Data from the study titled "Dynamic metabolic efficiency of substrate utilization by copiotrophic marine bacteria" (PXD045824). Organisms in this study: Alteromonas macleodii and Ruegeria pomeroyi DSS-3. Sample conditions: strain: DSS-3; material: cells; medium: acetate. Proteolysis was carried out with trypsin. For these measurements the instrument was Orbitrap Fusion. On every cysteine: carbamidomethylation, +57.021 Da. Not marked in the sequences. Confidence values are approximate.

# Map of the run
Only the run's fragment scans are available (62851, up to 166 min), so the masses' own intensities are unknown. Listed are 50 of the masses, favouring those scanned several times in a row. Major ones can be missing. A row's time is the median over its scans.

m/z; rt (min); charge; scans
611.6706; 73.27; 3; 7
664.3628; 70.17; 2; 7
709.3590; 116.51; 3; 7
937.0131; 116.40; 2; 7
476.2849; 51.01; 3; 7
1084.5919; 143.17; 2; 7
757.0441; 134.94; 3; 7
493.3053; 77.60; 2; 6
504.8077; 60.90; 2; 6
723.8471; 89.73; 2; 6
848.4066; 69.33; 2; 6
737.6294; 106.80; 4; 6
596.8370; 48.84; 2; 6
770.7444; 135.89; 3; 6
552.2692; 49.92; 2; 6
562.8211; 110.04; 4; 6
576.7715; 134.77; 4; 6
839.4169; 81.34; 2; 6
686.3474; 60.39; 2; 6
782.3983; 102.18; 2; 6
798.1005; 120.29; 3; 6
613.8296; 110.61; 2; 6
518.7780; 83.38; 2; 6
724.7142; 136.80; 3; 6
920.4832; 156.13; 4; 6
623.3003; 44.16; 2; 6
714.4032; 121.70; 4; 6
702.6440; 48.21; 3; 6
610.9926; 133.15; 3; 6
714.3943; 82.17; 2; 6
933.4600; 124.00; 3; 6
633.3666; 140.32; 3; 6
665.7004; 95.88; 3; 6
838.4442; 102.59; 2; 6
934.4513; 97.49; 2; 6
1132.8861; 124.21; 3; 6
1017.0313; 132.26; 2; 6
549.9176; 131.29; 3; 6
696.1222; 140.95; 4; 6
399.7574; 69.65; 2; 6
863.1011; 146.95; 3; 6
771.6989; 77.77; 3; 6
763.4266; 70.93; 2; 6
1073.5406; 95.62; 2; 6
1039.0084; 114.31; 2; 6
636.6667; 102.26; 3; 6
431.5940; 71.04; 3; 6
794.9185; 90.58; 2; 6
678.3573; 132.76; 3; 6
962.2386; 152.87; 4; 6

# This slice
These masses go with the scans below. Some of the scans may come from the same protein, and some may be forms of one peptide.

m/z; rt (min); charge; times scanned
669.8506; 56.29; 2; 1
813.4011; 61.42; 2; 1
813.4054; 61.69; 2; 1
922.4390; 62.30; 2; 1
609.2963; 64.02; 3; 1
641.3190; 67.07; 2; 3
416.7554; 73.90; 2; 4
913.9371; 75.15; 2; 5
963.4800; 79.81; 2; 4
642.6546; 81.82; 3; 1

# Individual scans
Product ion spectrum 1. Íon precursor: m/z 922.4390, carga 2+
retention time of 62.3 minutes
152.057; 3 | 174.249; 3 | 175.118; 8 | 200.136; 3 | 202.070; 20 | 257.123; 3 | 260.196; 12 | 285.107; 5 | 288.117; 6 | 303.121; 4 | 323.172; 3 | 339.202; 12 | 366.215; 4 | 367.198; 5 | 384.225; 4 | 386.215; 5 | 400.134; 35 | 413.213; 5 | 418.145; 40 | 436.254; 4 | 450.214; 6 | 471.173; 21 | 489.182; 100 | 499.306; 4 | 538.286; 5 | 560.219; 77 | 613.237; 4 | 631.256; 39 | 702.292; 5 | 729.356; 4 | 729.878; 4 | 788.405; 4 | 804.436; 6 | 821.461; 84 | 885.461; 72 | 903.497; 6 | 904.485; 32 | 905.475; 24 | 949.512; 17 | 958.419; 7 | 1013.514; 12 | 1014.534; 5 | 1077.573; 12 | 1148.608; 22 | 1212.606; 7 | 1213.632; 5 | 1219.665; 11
Proposed sequence: AETDAAAAQQPPQIQM(+15.99)R via the M+2 peak
P(correct): 0.30
Alternative assignments: AETDAAAAQ(+0.98)QPPQIQM(+15.99)R via the M+1 peak - 0.20
Annotated peaks, assuming the first: 175.12 y1 | 450.21 y3 | 788.41 y6 | 885.46 y7 | 1013.51 y8 | 1212.61 y10 | 386.22 y3-CH4SO | 821.46 y7-CH4SO | 949.51 y8-CH4SO | 1077.57 y9-CH4SO | 1148.61 y10-CH4SO

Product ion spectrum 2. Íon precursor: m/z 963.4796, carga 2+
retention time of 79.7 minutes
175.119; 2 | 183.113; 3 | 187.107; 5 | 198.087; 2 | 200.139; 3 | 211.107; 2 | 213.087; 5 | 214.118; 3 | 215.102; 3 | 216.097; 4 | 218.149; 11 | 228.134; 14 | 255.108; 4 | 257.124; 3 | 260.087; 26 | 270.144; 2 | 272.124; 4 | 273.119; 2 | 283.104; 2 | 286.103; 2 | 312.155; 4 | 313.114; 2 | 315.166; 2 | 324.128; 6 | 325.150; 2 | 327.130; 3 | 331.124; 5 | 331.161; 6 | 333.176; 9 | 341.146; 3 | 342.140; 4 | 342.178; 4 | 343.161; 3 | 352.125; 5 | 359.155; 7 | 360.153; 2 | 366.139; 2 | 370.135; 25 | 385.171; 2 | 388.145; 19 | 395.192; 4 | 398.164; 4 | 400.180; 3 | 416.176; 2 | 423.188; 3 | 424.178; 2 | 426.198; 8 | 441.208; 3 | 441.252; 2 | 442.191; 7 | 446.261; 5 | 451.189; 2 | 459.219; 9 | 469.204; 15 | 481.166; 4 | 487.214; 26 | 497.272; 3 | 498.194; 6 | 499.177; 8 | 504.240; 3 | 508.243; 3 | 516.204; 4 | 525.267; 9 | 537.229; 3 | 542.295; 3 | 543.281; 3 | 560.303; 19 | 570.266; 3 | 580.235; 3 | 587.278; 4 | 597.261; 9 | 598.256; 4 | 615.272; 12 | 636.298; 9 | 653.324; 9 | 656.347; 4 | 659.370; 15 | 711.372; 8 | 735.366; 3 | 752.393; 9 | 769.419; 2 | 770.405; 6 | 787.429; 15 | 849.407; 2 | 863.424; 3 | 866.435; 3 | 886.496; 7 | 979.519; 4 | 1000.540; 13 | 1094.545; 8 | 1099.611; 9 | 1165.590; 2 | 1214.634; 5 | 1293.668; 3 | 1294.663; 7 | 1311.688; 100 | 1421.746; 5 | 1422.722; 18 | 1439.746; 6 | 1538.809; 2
Proposed sequence: GASGDVQPDVNVQVNLDAK
P(correct): 0.99
Annotated peaks: 218.15 y2 | 333.18 y3 | 446.26 y4 | 560.30 y5 | 659.37 y6 | 787.43 y7 | 886.50 y8 | 1000.54 y9 | 1099.61 y10 | 1214.63 y11 | 1311.69 y12 | 656.35 y12 2+ | 1439.75 y13 | 1538.81 y14 | 216.10 b3 | 273.12 b4 | 388.15 b5 | 487.21 b6 | 615.27 b7 | 200.14 y2-H2O | 315.17 y3-H2O | 542.30 y5-H2O | 543.28 y5-NH3 | 769.42 y7-H2O | 770.41 y7-NH3 | 1293.67 y12-H2O | 1294.66 y12-NH3 | 1421.75 y13-H2O | 1422.72 y13-NH3 | 711.37 y13-H2O 2+ | 198.09 b3-H2O | 255.11 b4-H2O | 370.14 b5-H2O | 469.20 b6-H2O | 597.26 b7-H2O | 360.15 a5 | 459.22 a6 | 587.28 a7 | 187.11 internal DV-CO | 213.09 internal PD | 214.12 internal VN | 215.10 internal DV | 228.13 internal VQ | 260.09 internal SGD | 272.12 internal GDV | 312.16 internal PDV | 331.12 internal ASGD | 341.15 internal QPD | 342.18 internal NVQ | 343.16 internal DVQ | 359.16 internal SGDV | 400.18 internal GDVQ | 426.20 internal PDVN | 525.27 internal PDVNV | 653.32 internal PDVNVQ

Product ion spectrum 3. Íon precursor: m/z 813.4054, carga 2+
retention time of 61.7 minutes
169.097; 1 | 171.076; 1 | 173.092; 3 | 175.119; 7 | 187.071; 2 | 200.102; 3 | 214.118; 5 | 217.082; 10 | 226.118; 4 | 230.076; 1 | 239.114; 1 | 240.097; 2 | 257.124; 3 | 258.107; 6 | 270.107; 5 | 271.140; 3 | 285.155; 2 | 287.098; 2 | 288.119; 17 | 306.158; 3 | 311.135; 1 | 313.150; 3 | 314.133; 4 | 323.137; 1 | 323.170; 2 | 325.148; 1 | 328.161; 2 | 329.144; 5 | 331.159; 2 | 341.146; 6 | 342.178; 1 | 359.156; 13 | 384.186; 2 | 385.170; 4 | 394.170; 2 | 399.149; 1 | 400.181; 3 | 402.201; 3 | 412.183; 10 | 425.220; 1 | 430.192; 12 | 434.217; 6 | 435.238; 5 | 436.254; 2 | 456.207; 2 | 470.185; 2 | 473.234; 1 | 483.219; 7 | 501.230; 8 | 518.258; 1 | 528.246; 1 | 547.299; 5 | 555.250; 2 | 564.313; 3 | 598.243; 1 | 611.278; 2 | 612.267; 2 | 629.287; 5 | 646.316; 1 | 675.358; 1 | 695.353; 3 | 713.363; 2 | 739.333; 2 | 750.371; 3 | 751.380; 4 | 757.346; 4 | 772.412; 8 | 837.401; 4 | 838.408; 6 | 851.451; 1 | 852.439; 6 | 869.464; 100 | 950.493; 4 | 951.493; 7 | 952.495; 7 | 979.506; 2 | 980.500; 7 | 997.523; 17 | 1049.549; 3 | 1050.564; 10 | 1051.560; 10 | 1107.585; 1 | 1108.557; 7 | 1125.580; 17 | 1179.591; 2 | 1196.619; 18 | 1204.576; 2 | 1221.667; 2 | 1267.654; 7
Proposed sequence: TDAAAAQQPPQIQMR
P(correct): 0.99
Annotated peaks: 175.12 y1 | 306.16 y2 | 434.22 y3 | 547.30 y4 | 675.36 y5 | 772.41 y6 | 869.46 y7 | 435.24 y7 2+ | 997.52 y8 | 1125.58 y9 | 1196.62 y10 | 1267.65 y11 | 217.08 b2 | 288.12 b3 | 359.16 b4 | 430.19 b5 | 501.23 b6 | 629.29 b7 | 757.35 b8 | 852.44 y7-NH3 | 980.50 y8-NH3 | 1108.56 y9-NH3 | 1179.59 y10-NH3 | 270.11 b3-H2O | 341.15 b4-H2O | 412.18 b5-H2O | 483.22 b6-H2O | 611.28 b7-H2O | 612.27 b7-NH3 | 739.33 b8-H2O | 331.16 a4 | 402.20 a5 | 473.23 a6 | 187.07 internal DA | 200.10 internal AQ | 214.12 internal AAA | 226.12 internal QP | 257.12 internal QQ | 258.11 internal DAA | 271.14 internal AAQ | 285.16 internal AAAA | 323.17 internal QPP | 328.16 internal AQQ | 329.14 internal DAAA | 342.18 internal AAAQ | 436.25 internal PPQI | 564.31 internal PPQIQ | 695.35 internal PPQIQM

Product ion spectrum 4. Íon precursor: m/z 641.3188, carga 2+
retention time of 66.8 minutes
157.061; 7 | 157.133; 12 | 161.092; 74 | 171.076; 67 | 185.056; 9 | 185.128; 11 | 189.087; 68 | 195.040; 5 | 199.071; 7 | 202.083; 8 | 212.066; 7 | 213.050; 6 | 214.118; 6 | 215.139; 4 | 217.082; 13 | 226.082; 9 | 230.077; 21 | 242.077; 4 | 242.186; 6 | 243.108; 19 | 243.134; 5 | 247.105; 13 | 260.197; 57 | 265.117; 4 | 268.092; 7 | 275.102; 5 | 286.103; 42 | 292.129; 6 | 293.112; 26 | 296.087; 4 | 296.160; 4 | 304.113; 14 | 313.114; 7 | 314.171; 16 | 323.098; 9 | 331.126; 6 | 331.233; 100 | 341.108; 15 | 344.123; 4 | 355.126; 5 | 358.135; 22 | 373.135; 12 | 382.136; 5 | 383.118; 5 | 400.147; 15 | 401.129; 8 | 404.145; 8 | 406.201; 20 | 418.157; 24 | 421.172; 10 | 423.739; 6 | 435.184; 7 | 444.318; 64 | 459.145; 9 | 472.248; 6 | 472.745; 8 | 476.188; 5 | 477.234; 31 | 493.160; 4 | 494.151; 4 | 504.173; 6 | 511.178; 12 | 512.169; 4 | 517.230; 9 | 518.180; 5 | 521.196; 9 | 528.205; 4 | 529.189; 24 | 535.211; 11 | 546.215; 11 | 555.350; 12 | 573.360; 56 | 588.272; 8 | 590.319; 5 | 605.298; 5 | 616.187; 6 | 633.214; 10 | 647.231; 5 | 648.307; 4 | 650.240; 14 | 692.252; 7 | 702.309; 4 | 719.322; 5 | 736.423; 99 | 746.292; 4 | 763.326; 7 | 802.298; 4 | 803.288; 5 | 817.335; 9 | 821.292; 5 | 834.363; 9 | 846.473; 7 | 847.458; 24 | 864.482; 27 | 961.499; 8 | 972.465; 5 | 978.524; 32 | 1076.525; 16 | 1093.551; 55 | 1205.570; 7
Proposed sequence: STDNQYEIAIK
P(correct): 0.99
Annotated peaks: 260.20 y2 | 331.23 y3 | 444.32 y4 | 573.36 y5 | 736.42 y6 | 864.48 y7 | 978.52 y8 | 1093.55 y9 | 189.09 b2 | 304.11 b3 | 418.16 b4 | 546.22 b5 | 242.19 y2-H2O | 555.35 y5-H2O | 846.47 y7-H2O | 847.46 y7-NH3 | 423.74 y7-H2O 2+ | 961.50 y8-NH3 | 1076.53 y9-NH3 | 171.08 b2-H2O | 286.10 b3-H2O | 400.15 b4-H2O | 401.13 b4-NH3 | 528.21 b5-H2O | 529.19 b5-NH3 | 692.25 b6-NH3 | 821.29 b7-NH3 | 161.09 a2 | 157.13 internal IA-CO | 185.13 internal IA | 199.07 internal TD-H2O | 202.08 internal DN-CO | 215.14 internal EI-CO | 217.08 internal TD | 230.08 internal DN | 243.11 internal NQ | 243.13 internal EI | 265.12 internal YE-CO | 275.10 internal YE-H2O | 292.13 internal QY | 293.11 internal YE | 296.16 internal EIA-H2O | 313.11 internal TDN-H2O | 314.17 internal EIA | 331.13 internal TDN | 358.14 internal DNQ | 421.17 internal QYE | 477.23 internal YEIA | 521.20 internal DNQY | 535.21 internal NQYE

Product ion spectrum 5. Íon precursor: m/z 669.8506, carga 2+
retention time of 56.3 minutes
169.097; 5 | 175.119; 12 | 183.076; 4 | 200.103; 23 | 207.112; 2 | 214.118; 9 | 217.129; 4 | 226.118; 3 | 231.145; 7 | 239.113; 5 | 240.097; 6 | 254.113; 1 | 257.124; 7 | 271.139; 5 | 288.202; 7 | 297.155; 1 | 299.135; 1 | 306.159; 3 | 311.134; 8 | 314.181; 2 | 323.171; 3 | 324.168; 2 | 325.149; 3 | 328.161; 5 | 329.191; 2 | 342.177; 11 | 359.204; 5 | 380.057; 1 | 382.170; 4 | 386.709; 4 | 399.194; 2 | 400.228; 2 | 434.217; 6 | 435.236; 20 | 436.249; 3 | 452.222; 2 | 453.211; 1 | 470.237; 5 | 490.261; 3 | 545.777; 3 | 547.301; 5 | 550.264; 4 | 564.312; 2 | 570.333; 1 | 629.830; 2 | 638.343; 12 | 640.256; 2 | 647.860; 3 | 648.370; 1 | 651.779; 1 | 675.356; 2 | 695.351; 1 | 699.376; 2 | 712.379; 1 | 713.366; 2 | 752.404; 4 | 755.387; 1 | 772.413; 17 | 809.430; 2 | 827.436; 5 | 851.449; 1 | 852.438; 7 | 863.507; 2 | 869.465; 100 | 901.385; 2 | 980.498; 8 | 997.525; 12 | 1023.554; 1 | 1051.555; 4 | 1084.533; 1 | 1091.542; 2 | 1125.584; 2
Compared with scan 3, this peptide measures about 287.11 Da lighter. Shared peaks include scan 3's y3, y4, y5, y6, y7, y7 2+, y8 and y9. Shifted by that mass: that scan's b6 to 214.12 (b3 here), b7 to 342.18 (b4 here), b8 to 470.24 (b5 here).
Proposed sequence: AAAQQPPQIQMR
P(correct): 0.99
Annotated peaks: 175.12 y1 | 306.16 y2 | 434.22 y3 | 547.30 y4 | 675.36 y5 | 772.41 y6 | 386.71 y6 2+ | 869.47 y7 | 435.24 y7 2+ | 997.53 y8 | 1125.58 y9 | 214.12 b3 | 342.18 b4 | 470.24 b5 | 755.39 y6-NH3 | 852.44 y7-NH3 | 980.50 y8-NH3 | 324.17 b4-H2O | 325.15 b4-NH3 | 452.22 b5-H2O | 453.21 b5-NH3 | 550.26 b6-NH3 | 314.18 a4 | 200.10 internal AQ | 226.12 internal QP | 257.12 internal QQ | 271.14 internal AAQ | 323.17 internal QPP | 328.16 internal AQQ | 564.31 internal PPQIQ | 695.35 internal PPQIQM

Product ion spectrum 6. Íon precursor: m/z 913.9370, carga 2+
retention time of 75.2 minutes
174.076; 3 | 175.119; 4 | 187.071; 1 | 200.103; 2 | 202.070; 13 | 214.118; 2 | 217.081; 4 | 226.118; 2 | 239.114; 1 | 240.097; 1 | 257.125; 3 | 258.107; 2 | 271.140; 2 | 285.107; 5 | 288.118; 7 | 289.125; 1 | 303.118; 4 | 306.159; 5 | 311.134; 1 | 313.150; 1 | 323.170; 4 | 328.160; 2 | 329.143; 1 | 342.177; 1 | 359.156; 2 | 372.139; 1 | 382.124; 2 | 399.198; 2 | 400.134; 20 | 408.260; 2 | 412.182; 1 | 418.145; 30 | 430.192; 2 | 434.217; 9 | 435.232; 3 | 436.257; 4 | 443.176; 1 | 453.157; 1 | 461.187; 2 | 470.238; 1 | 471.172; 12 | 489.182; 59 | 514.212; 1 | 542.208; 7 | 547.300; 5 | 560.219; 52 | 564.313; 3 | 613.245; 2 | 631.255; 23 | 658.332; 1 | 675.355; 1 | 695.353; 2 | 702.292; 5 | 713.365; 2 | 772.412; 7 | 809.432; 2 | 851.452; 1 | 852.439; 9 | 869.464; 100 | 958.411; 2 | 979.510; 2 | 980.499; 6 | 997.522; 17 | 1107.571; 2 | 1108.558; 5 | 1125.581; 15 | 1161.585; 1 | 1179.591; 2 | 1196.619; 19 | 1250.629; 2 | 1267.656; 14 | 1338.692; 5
Proposed sequence: not identified

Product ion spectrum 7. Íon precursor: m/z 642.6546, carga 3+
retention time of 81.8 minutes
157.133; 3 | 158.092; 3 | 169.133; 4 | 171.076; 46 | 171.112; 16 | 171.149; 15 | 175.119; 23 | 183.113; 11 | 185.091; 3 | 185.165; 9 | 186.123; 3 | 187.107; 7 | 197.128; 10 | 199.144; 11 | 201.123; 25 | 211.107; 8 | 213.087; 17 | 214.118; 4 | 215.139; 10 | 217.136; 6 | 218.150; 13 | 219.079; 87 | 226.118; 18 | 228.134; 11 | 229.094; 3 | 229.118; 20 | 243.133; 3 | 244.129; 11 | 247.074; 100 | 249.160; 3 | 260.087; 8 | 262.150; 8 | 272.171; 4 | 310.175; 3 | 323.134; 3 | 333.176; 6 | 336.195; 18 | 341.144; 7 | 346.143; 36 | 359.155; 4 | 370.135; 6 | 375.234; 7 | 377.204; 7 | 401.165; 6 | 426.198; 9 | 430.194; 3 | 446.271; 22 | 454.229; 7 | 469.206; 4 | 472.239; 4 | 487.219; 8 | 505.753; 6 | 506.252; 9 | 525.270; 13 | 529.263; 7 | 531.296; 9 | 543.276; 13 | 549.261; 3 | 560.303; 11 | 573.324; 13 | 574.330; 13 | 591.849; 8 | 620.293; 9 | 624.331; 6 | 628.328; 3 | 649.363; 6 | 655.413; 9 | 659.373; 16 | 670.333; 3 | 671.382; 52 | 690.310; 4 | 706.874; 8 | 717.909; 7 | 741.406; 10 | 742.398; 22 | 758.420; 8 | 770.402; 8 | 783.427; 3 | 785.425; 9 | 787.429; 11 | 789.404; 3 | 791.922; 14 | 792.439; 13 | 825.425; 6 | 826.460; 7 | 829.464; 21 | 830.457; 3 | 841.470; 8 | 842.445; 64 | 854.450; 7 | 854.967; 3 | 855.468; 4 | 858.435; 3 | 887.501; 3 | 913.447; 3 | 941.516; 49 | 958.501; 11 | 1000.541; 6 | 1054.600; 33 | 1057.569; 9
Same neutral mass as scan 2, in a different charge state, but 2 min later. The peaks in common include scan 2's b6, y2, y3, y5, y6, y7 and y9.
Proposed sequence: GASGDVQPDVNVQVNLDAK
P(correct): 0.90
Annotated peaks: 218.15 y2 | 333.18 y3 | 560.30 y5 | 659.37 y6 | 787.43 y7 | 1000.54 y9 | 487.22 b6 | 201.12 y2-NH3 | 543.28 y5-NH3 | 770.40 y7-NH3 | 370.14 b5-H2O | 469.21 b6-H2O
Another precursor seems to contribute: DMVVADDKLVGNPQALSR, 3+, precursor 643.33. Ions: 175.12 y1 | 247.07 b2 | 262.15 y2 | 346.14 b3 | 375.23 y3 | 446.27 y4 | 574.33 y5 | 671.38 y6 | 785.43 y7 | 842.45 y8 | 941.52 y9 | 1054.60 y10

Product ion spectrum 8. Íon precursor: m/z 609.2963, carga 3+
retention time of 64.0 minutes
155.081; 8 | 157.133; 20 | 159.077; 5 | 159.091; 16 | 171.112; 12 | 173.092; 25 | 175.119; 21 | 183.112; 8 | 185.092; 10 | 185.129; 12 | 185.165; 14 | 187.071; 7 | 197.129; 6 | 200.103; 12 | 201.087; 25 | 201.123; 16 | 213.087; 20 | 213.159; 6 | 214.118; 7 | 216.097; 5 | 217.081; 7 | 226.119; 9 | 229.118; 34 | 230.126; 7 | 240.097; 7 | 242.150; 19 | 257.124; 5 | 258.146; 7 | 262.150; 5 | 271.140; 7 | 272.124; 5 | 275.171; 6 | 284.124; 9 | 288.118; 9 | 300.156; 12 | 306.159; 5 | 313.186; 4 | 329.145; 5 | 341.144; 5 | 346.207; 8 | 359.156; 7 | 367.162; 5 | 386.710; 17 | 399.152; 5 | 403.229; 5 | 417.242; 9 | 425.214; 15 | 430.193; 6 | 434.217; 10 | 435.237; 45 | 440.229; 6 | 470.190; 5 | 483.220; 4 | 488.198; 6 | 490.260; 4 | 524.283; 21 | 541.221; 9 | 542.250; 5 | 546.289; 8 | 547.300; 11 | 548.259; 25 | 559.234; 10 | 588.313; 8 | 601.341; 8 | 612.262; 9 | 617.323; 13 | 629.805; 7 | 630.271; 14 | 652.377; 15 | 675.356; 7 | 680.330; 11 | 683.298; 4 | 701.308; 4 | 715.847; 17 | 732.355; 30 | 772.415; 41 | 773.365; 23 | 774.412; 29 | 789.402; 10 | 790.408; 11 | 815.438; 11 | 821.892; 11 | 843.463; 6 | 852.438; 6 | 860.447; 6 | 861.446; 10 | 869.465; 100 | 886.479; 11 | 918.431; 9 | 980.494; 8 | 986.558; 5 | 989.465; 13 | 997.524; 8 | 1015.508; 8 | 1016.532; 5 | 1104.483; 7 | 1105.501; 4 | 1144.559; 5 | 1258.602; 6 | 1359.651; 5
Relative to scan 3, the neutral mass is about 200.07 Da heavier. Shared peaks include that scan's y2, y3, y4, y5, y6, y7, y7 2+ and y8. Shifted by that mass: that scan's b3 to 488.20 (b5 here), b4 to 559.23 (b6 here), b5 to 630.27 (b7 here), b6 to 701.31 (b8 here).
Proposed sequence: AETDAAAAQQPPQIQMR
P(correct): 0.90
Annotated peaks: 175.12 y1 | 306.16 y2 | 434.22 y3 | 547.30 y4 | 675.36 y5 | 772.42 y6 | 386.71 y6 2+ | 869.47 y7 | 435.24 y7 2+ | 997.52 y8 | 201.09 b2 | 488.20 b5 | 559.23 b6 | 630.27 b7 | 701.31 b8 | 852.44 y7-NH3 | 980.49 y8-NH3 | 284.12 b3-H2O | 399.15 b4-H2O | 470.19 b5-H2O | 541.22 b6-H2O | 612.26 b7-H2O | 683.30 b8-H2O | 173.09 a2 | 214.12 internal AAA | 271.14 internal AAQ | 288.12 internal TDA | 329.15 internal DAAA | 359.16 internal TDAA
Another precursor seems to contribute: LAPDATNEEAYKVYSR, 3+, precursor 609.64. Ions: 185.13 b2 | 262.15 y2 | 425.21 y3 | 524.28 y4 | 652.38 y5 | 815.44 y6 | 886.48 y7 | 1144.56 y9 | 1258.60 y10 | 1359.65 y11

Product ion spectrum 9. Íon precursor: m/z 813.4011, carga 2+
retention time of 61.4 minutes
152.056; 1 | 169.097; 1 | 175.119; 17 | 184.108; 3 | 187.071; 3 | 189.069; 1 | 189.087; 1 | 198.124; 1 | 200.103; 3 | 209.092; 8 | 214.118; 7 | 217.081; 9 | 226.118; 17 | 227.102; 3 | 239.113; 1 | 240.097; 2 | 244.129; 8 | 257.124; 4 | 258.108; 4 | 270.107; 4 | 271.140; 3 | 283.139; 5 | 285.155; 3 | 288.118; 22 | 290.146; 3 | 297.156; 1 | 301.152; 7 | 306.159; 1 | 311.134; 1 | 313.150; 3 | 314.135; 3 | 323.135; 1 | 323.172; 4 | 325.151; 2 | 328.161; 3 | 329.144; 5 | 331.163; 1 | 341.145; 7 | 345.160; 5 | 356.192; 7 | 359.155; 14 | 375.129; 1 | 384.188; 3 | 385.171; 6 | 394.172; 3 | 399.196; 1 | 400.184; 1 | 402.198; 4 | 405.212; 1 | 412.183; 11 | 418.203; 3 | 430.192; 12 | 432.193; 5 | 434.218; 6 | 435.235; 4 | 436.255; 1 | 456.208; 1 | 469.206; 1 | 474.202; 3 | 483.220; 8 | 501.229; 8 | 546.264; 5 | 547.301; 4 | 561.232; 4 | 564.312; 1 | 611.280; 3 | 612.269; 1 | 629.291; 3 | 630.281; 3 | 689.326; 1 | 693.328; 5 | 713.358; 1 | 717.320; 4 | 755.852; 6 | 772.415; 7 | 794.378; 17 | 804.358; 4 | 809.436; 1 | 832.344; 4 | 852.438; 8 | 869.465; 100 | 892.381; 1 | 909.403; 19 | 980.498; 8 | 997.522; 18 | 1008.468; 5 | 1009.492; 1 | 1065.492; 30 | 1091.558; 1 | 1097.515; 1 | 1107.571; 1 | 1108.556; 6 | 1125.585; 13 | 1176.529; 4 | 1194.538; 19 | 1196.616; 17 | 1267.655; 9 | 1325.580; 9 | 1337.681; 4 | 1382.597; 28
Same precursor as scan 3 and at about the same time. The peaks in common include that scan's y4, y6, y7, y7 2+, y8, y9, y10 and y11.
Proposed sequence: TDAAAAQQPPQIQMR
P(correct): 0.99
Annotated peaks: 175.12 y1 | 306.16 y2 | 434.22 y3 | 547.30 y4 | 772.42 y6 | 869.47 y7 | 435.24 y7 2+ | 997.52 y8 | 1125.59 y9 | 1196.62 y10 | 1267.66 y11 | 217.08 b2 | 288.12 b3 | 359.16 b4 | 430.19 b5 | 501.23 b6 | 629.29 b7 | 852.44 y7-NH3 | 980.50 y8-NH3 | 1108.56 y9-NH3 | 270.11 b3-H2O | 341.15 b4-H2O | 412.18 b5-H2O | 483.22 b6-H2O | 611.28 b7-H2O | 189.09 a2 | 331.16 a4 | 402.20 a5 | 187.07 internal DA | 198.12 internal QP-CO | 200.10 internal AQ | 214.12 internal AAA | 226.12 internal QP | 257.12 internal QQ | 258.11 internal DAA | 271.14 internal AAQ | 285.16 internal AAAA | 323.17 internal QPP | 328.16 internal AQQ | 329.14 internal DAAA | 399.20 internal AAQQ | 436.26 internal PPQI | 564.31 internal PPQIQ

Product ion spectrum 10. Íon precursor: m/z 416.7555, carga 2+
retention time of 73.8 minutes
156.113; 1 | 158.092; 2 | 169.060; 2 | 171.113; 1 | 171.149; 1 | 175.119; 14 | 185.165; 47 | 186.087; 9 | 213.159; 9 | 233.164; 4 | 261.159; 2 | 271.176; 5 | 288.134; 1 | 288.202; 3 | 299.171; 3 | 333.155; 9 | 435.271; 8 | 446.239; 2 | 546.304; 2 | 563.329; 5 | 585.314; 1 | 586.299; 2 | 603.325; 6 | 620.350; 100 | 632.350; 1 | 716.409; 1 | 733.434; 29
Proposed sequence: VLGQFIR
P(correct): 0.99
Annotated peaks: 175.12 y1 | 288.20 y2 | 435.27 y3 | 563.33 y4 | 620.35 y5 | 733.43 y6 | 213.16 b2 | 158.09 y1-NH3 | 271.18 y2-NH3 | 546.30 y4-NH3 | 603.33 y5-NH3 | 716.41 y6-NH3 | 185.17 a2 | 171.11 internal LG | 186.09 internal GQ | 233.16 internal FI-CO | 261.16 internal FI | 299.17 internal LGQ | 333.16 internal GQF | 446.24 internal LGQF

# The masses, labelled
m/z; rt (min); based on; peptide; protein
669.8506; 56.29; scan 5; AAAQQPPQIQMR; secB
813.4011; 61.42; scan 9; TDAAAAQQPPQIQMR; secB
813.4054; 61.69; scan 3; TDAAAAQQPPQIQMR; secB
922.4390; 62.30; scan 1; AETDAAAAQQPPQIQM(+15.99)R via the M+2 peak (only a guess); secB, if the peptide is right
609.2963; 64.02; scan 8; AETDAAAAQQPPQIQMR; secB
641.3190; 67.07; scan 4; STDNQYEIAIK; secB
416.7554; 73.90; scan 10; VLGQFIR; secB
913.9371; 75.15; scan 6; no label; -
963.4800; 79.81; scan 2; GASGDVQPDVNVQVNLDAK; secB
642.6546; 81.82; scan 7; GASGDVQPDVNVQVNLDAK; secB

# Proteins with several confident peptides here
- Scans 2, 3, 4, 5, 7, 8, 9 and 10: 6 peptides of Protein-export protein SecB (secB, Q5LLN4). These scans cover residues 2-25, 37-55 and 58-68 of its 165 residues. Scan 1 may belong here too.